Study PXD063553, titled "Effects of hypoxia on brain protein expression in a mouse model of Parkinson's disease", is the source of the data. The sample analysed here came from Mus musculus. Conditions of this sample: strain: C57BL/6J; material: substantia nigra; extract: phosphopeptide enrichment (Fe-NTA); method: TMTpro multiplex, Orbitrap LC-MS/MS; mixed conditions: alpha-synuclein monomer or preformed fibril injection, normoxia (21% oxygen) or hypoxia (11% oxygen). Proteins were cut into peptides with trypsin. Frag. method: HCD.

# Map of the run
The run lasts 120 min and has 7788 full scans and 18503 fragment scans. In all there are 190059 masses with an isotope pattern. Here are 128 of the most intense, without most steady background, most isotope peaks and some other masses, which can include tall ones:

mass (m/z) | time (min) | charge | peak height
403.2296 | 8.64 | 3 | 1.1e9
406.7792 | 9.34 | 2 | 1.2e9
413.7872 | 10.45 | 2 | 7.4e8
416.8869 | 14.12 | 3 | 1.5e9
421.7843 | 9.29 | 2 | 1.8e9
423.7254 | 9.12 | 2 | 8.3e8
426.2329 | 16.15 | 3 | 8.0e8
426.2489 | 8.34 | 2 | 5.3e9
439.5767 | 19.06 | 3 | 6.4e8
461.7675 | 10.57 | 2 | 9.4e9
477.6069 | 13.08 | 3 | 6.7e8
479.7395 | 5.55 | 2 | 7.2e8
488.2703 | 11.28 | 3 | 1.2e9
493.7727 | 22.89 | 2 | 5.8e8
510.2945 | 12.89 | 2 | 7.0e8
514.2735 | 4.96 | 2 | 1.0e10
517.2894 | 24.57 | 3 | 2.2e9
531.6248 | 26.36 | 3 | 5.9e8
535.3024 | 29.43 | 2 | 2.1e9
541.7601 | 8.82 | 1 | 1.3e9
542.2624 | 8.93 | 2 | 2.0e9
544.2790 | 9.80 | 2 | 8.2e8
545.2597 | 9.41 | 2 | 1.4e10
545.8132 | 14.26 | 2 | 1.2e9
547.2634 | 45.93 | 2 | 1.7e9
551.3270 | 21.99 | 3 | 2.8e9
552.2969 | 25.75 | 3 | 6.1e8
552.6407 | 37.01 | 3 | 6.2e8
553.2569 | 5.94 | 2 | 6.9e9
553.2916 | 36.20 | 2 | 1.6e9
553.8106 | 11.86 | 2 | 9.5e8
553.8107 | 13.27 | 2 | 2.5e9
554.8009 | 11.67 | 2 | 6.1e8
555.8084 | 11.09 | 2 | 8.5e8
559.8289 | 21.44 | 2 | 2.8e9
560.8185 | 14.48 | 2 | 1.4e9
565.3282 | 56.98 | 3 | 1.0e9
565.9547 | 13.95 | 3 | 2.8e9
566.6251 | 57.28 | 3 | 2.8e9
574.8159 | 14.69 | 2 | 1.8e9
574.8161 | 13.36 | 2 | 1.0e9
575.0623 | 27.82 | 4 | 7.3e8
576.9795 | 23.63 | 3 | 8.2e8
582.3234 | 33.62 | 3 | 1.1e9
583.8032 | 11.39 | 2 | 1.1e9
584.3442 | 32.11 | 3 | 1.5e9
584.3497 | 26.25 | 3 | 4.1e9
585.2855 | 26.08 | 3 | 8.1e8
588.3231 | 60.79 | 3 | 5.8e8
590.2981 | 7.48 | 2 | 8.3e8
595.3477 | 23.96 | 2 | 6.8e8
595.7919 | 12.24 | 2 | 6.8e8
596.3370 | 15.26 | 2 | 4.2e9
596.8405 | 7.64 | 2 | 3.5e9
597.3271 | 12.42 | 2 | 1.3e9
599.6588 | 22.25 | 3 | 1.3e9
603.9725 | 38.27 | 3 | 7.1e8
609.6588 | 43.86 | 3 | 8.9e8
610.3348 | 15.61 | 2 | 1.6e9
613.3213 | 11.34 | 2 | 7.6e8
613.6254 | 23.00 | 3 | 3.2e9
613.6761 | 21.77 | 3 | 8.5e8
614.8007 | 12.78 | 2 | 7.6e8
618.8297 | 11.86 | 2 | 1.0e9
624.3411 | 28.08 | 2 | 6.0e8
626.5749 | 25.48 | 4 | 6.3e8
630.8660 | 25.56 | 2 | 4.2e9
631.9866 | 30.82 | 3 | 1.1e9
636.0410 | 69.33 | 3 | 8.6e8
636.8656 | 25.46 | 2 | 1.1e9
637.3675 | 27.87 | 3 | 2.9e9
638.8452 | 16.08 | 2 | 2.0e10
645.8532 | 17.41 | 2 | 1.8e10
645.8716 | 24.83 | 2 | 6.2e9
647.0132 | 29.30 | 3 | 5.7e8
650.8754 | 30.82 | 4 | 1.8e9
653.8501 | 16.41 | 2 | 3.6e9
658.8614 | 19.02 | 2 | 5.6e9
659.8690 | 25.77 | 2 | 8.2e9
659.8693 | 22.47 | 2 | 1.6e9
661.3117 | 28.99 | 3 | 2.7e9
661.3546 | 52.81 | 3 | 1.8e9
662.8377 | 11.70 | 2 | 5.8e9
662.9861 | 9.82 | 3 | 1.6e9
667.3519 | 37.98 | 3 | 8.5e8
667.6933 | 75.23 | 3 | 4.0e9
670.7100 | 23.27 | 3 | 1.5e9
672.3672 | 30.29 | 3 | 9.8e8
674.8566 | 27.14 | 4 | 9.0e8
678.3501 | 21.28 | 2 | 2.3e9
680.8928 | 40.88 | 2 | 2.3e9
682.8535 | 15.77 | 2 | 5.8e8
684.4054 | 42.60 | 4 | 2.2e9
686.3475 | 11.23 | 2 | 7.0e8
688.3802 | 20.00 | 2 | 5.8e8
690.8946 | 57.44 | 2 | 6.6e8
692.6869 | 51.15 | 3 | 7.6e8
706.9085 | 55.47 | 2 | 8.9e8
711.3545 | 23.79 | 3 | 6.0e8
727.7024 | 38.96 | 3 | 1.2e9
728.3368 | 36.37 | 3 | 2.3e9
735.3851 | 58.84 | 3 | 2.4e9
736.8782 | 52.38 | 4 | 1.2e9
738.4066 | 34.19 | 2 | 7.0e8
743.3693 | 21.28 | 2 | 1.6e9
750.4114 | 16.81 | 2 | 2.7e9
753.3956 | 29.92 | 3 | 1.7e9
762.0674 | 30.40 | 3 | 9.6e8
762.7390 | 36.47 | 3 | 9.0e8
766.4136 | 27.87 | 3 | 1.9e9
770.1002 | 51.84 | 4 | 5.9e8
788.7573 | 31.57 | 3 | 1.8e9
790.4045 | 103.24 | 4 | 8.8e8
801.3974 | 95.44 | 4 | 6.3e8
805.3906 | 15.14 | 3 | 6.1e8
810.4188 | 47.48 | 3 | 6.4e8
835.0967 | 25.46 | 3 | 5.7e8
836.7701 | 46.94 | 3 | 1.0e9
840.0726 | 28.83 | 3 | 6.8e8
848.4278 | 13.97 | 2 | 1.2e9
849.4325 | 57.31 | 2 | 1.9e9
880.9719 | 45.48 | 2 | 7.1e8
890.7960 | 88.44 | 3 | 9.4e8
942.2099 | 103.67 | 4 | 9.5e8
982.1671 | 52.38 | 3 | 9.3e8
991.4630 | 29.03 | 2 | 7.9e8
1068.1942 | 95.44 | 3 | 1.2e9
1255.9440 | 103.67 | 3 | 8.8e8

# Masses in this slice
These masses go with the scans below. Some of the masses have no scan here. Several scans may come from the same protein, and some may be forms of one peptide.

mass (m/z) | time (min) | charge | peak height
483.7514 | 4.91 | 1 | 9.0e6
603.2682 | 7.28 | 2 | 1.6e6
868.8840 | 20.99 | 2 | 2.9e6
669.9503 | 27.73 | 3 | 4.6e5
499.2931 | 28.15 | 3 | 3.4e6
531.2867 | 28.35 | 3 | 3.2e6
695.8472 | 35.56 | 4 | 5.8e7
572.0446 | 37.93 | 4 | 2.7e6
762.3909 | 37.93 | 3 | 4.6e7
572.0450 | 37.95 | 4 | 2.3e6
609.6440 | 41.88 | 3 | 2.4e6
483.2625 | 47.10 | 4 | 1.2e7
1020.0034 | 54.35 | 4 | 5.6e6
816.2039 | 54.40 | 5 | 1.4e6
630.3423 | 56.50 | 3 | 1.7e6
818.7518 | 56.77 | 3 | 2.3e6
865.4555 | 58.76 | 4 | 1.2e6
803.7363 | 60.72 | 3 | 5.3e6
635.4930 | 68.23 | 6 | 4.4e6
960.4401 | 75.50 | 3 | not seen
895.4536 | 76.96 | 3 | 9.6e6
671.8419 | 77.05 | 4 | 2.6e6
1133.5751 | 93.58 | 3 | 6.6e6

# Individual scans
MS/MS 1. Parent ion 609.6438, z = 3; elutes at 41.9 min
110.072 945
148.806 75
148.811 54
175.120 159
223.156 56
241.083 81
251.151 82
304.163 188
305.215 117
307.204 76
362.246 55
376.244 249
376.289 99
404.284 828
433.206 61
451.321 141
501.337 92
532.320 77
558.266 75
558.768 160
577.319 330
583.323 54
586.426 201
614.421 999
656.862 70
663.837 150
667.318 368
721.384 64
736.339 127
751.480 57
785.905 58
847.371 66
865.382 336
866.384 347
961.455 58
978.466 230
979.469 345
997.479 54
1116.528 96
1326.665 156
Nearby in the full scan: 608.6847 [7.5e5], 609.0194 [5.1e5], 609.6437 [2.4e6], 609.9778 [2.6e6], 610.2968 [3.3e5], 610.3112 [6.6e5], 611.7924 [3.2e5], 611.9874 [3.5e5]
Sequence: [TMTpro]-VPLHLES[Phospho]PHEER
Estimated probability: 0.99
Runners-up: none
Peak identities:
mz,ion
110.072,Imm-H
175.120,y_1
223.156,internal-LH-CO
251.151,internal-LH
304.163,y_2
305.215,cleaved tag
376.244,b_4(2+)
376.289,a_1
404.284,b_1
433.206,y_3
501.337,b_2
558.266,y_9-H3PO4(2+)
586.426,a_3
614.421,b_3
667.318,y_5
736.339,y_6-H3PO4
751.480,b_4
865.382,y_7-H3PO4
866.384,y_7-H3PO4 M+1
978.466,y_8-H3PO4

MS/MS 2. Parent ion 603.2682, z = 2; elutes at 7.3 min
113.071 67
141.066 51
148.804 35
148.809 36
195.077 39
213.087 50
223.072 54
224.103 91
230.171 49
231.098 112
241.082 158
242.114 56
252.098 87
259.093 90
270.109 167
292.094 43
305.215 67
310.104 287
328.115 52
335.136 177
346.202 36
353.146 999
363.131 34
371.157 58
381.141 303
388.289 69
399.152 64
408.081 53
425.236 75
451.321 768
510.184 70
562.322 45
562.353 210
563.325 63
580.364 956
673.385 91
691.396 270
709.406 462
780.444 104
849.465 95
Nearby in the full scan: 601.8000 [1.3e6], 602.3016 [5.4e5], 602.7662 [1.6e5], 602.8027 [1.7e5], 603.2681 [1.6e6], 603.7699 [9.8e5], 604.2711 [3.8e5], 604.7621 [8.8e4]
Sequence: [Acetyl]-ESES[Phospho]AEK[TMTpro]
Estimated probability: 0.45
Runners-up: [Acetyl]-ESES[Phospho]EAK[TMTpro] 0.25
These differ by one swap of neighbours.
Peak identities for the leading candidate:
mz,ion
231.098,a_2
241.082,b_2-H2O
259.093,b_2
305.215,cleaved tag
425.236,y_5-H3PO4(2+)
451.321,y_1
562.353,y_2-H2O
563.325,y_2-NH3
580.364,y_2
849.465,y_5-H3PO4

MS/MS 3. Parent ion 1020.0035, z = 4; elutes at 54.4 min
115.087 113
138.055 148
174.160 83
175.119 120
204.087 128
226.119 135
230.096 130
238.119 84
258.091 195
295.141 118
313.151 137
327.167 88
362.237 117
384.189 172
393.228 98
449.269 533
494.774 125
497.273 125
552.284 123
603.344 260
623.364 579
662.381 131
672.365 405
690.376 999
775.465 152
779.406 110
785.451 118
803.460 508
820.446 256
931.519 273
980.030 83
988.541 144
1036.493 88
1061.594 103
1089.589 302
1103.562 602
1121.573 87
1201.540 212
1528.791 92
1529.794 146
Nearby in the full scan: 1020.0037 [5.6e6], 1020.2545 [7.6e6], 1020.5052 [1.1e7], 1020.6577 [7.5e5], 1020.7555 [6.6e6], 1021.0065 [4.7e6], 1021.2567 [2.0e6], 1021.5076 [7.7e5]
Sequence: [TMTpro]-GSPGSIQGTPC[Carbamidomethyl]PGTQLGPQPAASPSQLPADQS[Phospho]PHTLR
Estimated probability: 0.90
Runners-up: none
Peak identities:
mz,ion
175.119,y_1
226.119,internal-PQ
230.096,internal-PC[Carbamidomethyl]-CO
258.091,internal-PC[Carbamidomethyl]
295.141,internal-PSQ-H2O
313.151,internal-PSQ
327.167,internal-PAAS
362.237,b_1
384.189,internal-QGTP
449.269,b_2
497.273,internal-PGTQL
552.284,y_10-H3PO4(2+)
603.344,b_4
623.364,y_5
662.381,a_5
672.365,b_5-H2O
690.376,b_5
775.465,a_6
785.451,b_6-H2O
803.460,b_6
820.446,y_7-H3PO4
931.519,b_7
988.541,b_8
1061.594,a_9
1089.589,b_9
1103.562,y_10-H3PO4
1201.540,y_10
1528.791,y_14-H3PO4
1529.794,y_14-H3PO4 M+1

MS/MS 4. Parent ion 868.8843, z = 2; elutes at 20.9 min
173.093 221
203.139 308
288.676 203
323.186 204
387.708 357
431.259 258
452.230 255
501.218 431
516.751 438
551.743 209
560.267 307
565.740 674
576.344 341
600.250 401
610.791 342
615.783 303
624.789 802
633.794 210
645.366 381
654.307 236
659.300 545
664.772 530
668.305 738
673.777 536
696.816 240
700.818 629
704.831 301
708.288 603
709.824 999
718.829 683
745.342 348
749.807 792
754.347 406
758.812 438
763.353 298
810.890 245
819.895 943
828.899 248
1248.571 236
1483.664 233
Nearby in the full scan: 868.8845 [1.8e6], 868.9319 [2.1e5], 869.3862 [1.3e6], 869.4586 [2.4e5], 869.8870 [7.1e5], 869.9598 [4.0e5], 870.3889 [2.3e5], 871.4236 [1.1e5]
Sequence: [TMTpro]-RDS[Phospho]EEESESTAL
Estimated probability: 0.99
Runners-up: none
Peak identities:
mz,ion
173.093,internal-TA
203.139,y_2
516.751,b_6-H3PO4(2+)
560.267,b_7-H3PO4(2+)
565.740,b_6(2+)
576.344,b_2
600.250,b_7-H2O(2+)
624.789,b_8-H3PO4(2+)
645.366,b_3-H3PO4
664.772,b_8-H2O(2+)
668.305,b_9-H3PO4(2+)
673.777,b_8(2+)
708.288,b_9-H2O(2+)
718.829,b_10-H3PO4(2+)
754.347,b_11-H3PO4(2+)
758.812,b_10-H2O(2+)
819.895,p-H3PO4(2+)
1248.571,b_8-H3PO4

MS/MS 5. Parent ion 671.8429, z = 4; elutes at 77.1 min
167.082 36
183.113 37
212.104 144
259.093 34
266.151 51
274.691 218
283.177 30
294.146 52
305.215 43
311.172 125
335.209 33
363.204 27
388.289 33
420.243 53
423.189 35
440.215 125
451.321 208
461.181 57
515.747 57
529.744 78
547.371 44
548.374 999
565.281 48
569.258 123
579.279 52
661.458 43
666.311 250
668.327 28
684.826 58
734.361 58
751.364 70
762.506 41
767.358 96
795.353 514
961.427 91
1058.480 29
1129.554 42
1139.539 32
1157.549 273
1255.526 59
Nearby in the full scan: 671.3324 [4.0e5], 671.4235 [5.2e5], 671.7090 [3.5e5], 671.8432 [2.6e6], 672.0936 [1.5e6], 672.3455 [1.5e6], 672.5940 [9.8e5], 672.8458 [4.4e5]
Sequence: [TMTpro]-DMDEPS[Phospho]PVPNVEEVTLPK[TMTpro]
Estimated probability: 0.99
Runners-up: none
Peak identities:
mz,ion
212.104,internal-PN
259.093,internal-EE
274.691,y_2(2+)
305.215,cleaved tag
311.172,internal-VPN
420.243,b_1
440.215,internal-PNVE
451.321,y_1
461.181,internal-PS[Phospho]PV
548.374,y_2
569.258,internal-PNVEE
661.458,y_3
666.311,b_3
668.327,internal-PNVEEV
762.506,y_4
767.358,a_4
795.353,b_4
961.427,b_6-H3PO4
1058.480,b_7-H3PO4
1157.549,b_8-H3PO4
1255.526,b_8

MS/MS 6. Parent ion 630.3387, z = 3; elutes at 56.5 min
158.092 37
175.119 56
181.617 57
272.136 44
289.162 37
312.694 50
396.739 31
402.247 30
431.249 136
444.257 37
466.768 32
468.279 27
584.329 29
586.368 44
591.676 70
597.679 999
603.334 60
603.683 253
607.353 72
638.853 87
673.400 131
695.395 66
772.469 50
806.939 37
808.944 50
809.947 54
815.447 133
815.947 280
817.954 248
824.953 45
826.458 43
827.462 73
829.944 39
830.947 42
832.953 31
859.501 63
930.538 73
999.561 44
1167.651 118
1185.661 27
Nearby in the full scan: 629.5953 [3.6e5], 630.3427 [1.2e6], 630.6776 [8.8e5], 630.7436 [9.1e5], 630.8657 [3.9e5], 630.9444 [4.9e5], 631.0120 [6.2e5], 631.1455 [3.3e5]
Sequence: [TMTpro]-YRPAS[Phospho]ASVSALIGGR
Estimated probability: 0.99
Runners-up: none
Peak identities:
mz,ion
158.092,y_1-NH3
175.119,y_1
272.136,y_3-NH3
289.162,y_3
312.694,b_2(2+)
396.739,b_4(2+)
402.247,y_4
431.249,b_5-H3PO4(2+)
466.768,b_6-H3PO4(2+)
468.279,b_1
584.329,y_13-H3PO4(2+)
586.368,y_6
597.679,p-H3PO4(3+)
603.334,b_9-H3PO4(2+)
607.353,b_2-NH3
638.853,b_10-H3PO4(2+)
673.400,y_7
695.395,b_11-H3PO4(2+)
772.469,y_8
859.501,y_9
930.538,y_10
999.561,y_11-H3PO4
1167.651,y_13-H3PO4

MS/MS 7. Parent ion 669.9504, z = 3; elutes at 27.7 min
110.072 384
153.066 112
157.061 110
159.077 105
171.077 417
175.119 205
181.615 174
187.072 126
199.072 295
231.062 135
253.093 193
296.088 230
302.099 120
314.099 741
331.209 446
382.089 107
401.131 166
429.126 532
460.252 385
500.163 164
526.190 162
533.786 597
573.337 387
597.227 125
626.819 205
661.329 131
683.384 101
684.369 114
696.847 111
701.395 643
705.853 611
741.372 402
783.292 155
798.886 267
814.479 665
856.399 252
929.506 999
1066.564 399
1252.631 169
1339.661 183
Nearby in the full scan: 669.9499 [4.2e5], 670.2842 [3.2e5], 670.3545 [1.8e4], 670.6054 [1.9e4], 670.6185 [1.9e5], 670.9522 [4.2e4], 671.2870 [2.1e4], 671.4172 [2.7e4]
Sequence: no peptide assigned

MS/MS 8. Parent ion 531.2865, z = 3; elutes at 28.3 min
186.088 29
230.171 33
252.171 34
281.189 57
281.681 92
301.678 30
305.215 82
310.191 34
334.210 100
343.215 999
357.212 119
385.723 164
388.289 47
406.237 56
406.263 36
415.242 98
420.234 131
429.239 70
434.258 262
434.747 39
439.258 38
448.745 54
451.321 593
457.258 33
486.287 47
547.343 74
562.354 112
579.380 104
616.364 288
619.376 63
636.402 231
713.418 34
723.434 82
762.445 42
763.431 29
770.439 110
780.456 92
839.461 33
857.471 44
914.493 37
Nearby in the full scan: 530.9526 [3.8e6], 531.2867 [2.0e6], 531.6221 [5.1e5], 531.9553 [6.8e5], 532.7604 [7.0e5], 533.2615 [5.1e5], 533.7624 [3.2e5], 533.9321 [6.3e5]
Sequence: [TMTpro]-ELS[Phospho]PGSGQK[TMTpro] as its M+1 isotope
Estimated probability: 0.99
Runners-up: none
Peak identities:
mz,ion
186.088,internal-GQ
281.681,y_2-NH3(2+)
305.215,cleaved tag
310.191,y_3-NH3(2+)
406.263,a_1
434.258,b_1
439.258,y_6(2+)
451.321,y_1
547.343,b_2
562.354,y_2-NH3
579.380,y_2
616.364,b_3-H3PO4
619.376,y_3-NH3
636.402,y_3
713.418,b_4-H3PO4
723.434,y_4
762.445,y_5-H2O
763.431,y_5-NH3
770.439,b_5-H3PO4
780.456,y_5
857.471,b_6-H3PO4
914.493,b_7-H3PO4

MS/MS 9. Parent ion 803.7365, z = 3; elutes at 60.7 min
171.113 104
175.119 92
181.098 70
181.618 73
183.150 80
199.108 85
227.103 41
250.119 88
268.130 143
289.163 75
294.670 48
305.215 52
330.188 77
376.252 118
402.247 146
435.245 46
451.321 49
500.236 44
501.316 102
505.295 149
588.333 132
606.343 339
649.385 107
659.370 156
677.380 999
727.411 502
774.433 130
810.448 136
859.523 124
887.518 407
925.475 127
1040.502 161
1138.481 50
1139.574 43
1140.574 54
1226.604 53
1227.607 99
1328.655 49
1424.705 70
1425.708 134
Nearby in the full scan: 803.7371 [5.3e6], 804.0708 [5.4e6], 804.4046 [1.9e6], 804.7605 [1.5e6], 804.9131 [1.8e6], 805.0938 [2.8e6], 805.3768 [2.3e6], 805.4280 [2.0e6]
Sequence: [TMTpro]-AETAPLPTSVDDT[Phospho]PEVLNR
Estimated probability: 0.99
Runners-up: none
Peak identities:
mz,ion
171.113,internal-PT-CO
175.119,y_1
181.098,internal-PT-H2O
199.108,internal-PT
227.103,internal-PE
289.163,y_2
305.215,cleaved tag
376.252,b_1
402.247,y_3
500.236,internal-PTSVD
501.316,y_4
505.295,b_2
588.333,b_3-H2O
606.343,b_3
649.385,a_4
659.370,b_4-H2O
677.380,b_4
727.411,y_6
774.433,b_5
810.448,y_7-H3PO4
859.523,a_6
887.518,b_6
925.475,y_8-H3PO4
1040.502,y_9-H3PO4
1138.481,y_9
1139.574,y_10-H3PO4
1140.574,y_10-H3PO4 M+1
1226.604,y_11-H3PO4
1424.705,y_13-H3PO4

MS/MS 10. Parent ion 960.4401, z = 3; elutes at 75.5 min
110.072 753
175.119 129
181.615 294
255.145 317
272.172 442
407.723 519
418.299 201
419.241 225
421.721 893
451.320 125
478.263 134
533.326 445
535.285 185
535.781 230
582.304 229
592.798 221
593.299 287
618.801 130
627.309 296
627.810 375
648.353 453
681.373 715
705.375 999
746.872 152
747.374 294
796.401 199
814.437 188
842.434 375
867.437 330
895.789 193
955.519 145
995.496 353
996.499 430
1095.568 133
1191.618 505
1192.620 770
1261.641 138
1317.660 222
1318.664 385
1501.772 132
Sequence: no peptide assigned

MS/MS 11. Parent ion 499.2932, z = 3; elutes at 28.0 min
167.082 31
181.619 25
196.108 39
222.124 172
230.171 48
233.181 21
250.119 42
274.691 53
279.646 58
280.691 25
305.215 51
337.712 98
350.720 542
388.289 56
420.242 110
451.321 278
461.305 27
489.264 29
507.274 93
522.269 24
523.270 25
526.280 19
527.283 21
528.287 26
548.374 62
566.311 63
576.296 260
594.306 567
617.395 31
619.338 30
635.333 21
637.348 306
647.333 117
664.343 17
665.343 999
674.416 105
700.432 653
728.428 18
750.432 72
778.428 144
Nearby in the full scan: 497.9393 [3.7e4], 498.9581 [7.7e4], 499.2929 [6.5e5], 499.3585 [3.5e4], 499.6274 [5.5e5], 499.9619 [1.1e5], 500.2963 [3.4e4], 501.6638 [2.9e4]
Sequence: [TMTpro]-DSSPGSLPK[TMTpro]
Estimated probability: 0.95
Runners-up: none
Peak identities:
mz,ion
274.691,y_2(2+)
305.215,cleaved tag
420.242,b_1
451.321,y_1
489.264,b_2-H2O
507.274,b_2
548.374,y_2
566.311,a_3
576.296,b_3-H2O
594.306,b_3

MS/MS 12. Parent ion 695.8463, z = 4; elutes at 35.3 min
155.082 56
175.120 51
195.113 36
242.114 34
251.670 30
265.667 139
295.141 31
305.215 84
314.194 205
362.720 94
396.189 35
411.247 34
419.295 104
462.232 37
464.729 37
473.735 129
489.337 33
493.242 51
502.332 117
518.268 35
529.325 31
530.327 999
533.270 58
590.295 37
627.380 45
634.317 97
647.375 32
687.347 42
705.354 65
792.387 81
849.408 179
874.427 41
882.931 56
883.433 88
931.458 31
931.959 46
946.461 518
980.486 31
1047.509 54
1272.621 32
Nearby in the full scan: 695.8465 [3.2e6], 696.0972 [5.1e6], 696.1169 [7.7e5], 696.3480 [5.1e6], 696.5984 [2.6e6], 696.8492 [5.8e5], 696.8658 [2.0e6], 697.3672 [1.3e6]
Sequence: no reliable match

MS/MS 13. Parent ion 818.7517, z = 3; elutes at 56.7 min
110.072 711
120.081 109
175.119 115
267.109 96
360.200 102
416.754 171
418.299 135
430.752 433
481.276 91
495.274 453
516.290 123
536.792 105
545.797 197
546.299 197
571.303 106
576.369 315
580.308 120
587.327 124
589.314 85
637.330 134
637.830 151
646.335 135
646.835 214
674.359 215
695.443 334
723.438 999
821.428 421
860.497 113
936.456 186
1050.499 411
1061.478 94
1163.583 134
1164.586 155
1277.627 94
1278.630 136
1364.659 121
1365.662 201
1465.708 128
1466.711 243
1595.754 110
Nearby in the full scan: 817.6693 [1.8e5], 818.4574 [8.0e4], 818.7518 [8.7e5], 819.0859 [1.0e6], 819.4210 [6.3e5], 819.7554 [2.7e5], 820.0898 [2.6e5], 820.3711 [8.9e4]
Sequence: [TMTpro]-LTGFHETSNINDFSAGVANR
Estimated probability: 0.99
Runners-up: none
Peak identities:
mz,ion
110.072,Imm-H
120.081,Imm-F
175.119,y_1
267.109,internal-HE
360.200,y_3
418.299,b_1
430.752,b_5(2+)
495.274,b_6(2+)
516.290,y_5
536.792,b_7-H2O(2+)
545.797,b_7(2+)
546.299,b_7(2+) M+1
576.369,b_3
580.308,b_8-H2O(2+)
587.327,y_6
589.314,b_8(2+)
637.330,b_9-H2O(2+)
637.830,b_9-H2O(2+) M+1
646.335,b_9(2+)
646.835,b_9(2+) M+1
674.359,y_7
695.443,a_4
723.438,b_4
821.428,y_8
860.497,b_5
936.456,y_9
1050.499,y_10
1163.583,y_11
1164.586,y_11 M+1
1277.627,y_12
1278.630,y_12 M+1
1364.659,y_13
1365.662,y_13 M+1
1465.708,y_14

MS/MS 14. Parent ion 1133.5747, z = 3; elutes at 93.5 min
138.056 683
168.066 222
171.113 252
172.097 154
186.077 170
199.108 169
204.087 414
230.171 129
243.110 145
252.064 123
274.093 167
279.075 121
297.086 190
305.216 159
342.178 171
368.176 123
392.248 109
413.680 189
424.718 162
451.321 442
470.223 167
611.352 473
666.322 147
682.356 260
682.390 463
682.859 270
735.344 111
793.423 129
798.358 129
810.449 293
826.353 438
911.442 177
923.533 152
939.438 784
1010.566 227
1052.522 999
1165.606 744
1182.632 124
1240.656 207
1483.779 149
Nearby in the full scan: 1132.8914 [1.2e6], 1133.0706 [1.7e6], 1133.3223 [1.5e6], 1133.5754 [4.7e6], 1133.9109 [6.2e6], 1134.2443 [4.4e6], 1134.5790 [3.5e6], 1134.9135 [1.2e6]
Sequence: no peptide assigned

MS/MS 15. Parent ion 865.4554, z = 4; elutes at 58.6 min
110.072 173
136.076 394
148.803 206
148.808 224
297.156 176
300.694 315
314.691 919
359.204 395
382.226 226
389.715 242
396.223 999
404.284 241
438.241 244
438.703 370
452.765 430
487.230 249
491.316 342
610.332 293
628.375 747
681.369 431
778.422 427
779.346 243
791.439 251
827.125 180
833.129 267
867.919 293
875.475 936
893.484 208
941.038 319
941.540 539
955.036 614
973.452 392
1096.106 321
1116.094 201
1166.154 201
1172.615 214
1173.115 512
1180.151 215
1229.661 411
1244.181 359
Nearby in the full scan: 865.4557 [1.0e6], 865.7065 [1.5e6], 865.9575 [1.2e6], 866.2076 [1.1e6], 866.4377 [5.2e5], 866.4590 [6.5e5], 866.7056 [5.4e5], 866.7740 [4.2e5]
Sequence: [TMTpro]-VSHYIINSSGPRPPVPPSPAQPPPGVS[Phospho]PSR
Estimated probability: 0.90
Runners-up: none
Peak identities:
mz,ion
110.072,Imm-H
136.076,Imm-Y
297.156,internal-PAQ
314.691,b_3(2+)
359.204,y_3
389.715,y_8-H3PO4(2+)
396.223,b_4(2+)
404.284,b_1
438.241,y_9-H3PO4(2+)
438.703,y_8(2+)
452.765,b_5(2+)
487.230,y_9(2+)
491.316,b_2
628.375,b_3
681.369,y_7-H3PO4
778.422,y_8-H3PO4
779.346,y_7
791.439,b_4
875.475,y_9-H3PO4
955.036,b_15(2+)
973.452,y_9
1172.615,y_24-H3PO4(2+)
1173.115,y_24-H3PO4(2+) M+1

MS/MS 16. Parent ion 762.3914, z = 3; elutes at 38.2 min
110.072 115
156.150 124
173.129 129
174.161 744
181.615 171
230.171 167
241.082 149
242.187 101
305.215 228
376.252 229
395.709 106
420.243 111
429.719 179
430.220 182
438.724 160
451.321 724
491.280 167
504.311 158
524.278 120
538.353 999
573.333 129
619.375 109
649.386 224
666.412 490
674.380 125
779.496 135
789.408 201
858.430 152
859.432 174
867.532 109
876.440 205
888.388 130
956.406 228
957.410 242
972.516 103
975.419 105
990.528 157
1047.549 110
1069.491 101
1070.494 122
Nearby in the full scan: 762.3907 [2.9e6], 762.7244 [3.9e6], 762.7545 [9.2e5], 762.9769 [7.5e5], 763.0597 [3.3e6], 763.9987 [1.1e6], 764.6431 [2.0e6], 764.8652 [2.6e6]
Sequence: [TMTpro]-AQS[Phospho]TDSLGTSSSLQSK[TMTpro]
Estimated probability: 0.85
Runners-up: [TMTpro]-AQST[Phospho]DSLGTSSSLQSK[TMTpro] 0.10
Same sequence; the site is what is uncertain.
Peak identities for the leading candidate:
mz,ion
305.215,cleaved tag
376.252,b_1
451.321,y_1
504.311,b_2
538.353,y_2
573.333,b_3-H3PO4
649.386,y_3-NH3
666.412,y_3
674.380,b_4-H3PO4
779.496,y_4
789.408,b_5-H3PO4
876.440,b_6-H3PO4
956.406,b_6-H2O
957.410,b_6-H2O M+1
1069.491,b_7-H2O
1070.494,b_7-H2O M+1

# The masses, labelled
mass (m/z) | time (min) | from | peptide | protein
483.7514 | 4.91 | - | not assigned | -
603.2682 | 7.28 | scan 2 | [Acetyl]-ESES[Phospho]AEK[TMTpro] (only a guess) | -
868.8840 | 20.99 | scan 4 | [TMTpro]-RDS[Phospho]EEESESTAL | Arhgap44
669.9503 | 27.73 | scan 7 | not assigned | -
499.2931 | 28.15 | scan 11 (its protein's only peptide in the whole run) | [TMTpro]-DSSPGSLPK[TMTpro] | Ddx20 (rests on one peptide)
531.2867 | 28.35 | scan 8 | [TMTpro]-ELS[Phospho]PGSGQK[TMTpro] as its M+1 isotope | Arhgap44
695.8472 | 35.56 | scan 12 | not assigned | -
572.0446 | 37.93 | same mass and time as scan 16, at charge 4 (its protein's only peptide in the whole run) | [TMTpro]-AQS[Phospho]TDSLGTSSSLQSK[TMTpro] (site uncertain) | Rabep1 (rests on one peptide)
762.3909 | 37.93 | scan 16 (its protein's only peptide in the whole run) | [TMTpro]-AQS[Phospho]TDSLGTSSSLQSK[TMTpro] (site uncertain) | Rabep1 (rests on one peptide)
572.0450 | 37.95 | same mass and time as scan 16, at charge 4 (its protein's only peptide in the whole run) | [TMTpro]-AQS[Phospho]TDSLGTSSSLQSK[TMTpro] (site uncertain) | Rabep1 (rests on one peptide)
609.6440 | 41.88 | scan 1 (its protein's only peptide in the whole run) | [TMTpro]-VPLHLES[Phospho]PHEER | Dgkh (rests on one peptide)
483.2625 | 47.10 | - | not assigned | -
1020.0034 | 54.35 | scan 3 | [TMTpro]-GSPGSIQGTPC[Carbamidomethyl]PGTQLGPQPAASPSQLPADQS[Phospho]PHTLR | Arhgap44
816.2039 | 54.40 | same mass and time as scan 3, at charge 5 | [TMTpro]-GSPGSIQGTPC[Carbamidomethyl]PGTQLGPQPAASPSQLPADQS[Phospho]PHTLR | Arhgap44
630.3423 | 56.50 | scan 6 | [TMTpro]-YRPAS[Phospho]ASVSALIGGR | Crk
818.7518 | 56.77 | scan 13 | [TMTpro]-LTGFHETSNINDFSAGVANR | Glul
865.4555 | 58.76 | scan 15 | [TMTpro]-VSHYIINSSGPRPPVPPSPAQPPPGVS[Phospho]PSR | Crk
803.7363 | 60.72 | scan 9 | [TMTpro]-AETAPLPTSVDDT[Phospho]PEVLNR | Cds2
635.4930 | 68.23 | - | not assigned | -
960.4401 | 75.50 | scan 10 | not assigned | -
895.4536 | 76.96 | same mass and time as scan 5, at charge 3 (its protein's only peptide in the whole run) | [TMTpro]-DMDEPS[Phospho]PVPNVEEVTLPK[TMTpro] | Smarcc2 (rests on one peptide)
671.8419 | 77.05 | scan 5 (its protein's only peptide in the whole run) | [TMTpro]-DMDEPS[Phospho]PVPNVEEVTLPK[TMTpro] | Smarcc2 (rests on one peptide)
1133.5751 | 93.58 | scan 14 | not assigned | -

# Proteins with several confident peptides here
- Scans 3, 4 and 8: 3 peptides of Rho GTPase-activating protein 44 (Arhgap44, Q5SSM3). These scans cover residues 596-641 and 803-814 of its 814 residues.
- Scans 6 and 15: 2 peptides of Crk protein (Crk, Q8JZR2). These scans cover residues 57-86 and 190-204 of its 204 residues.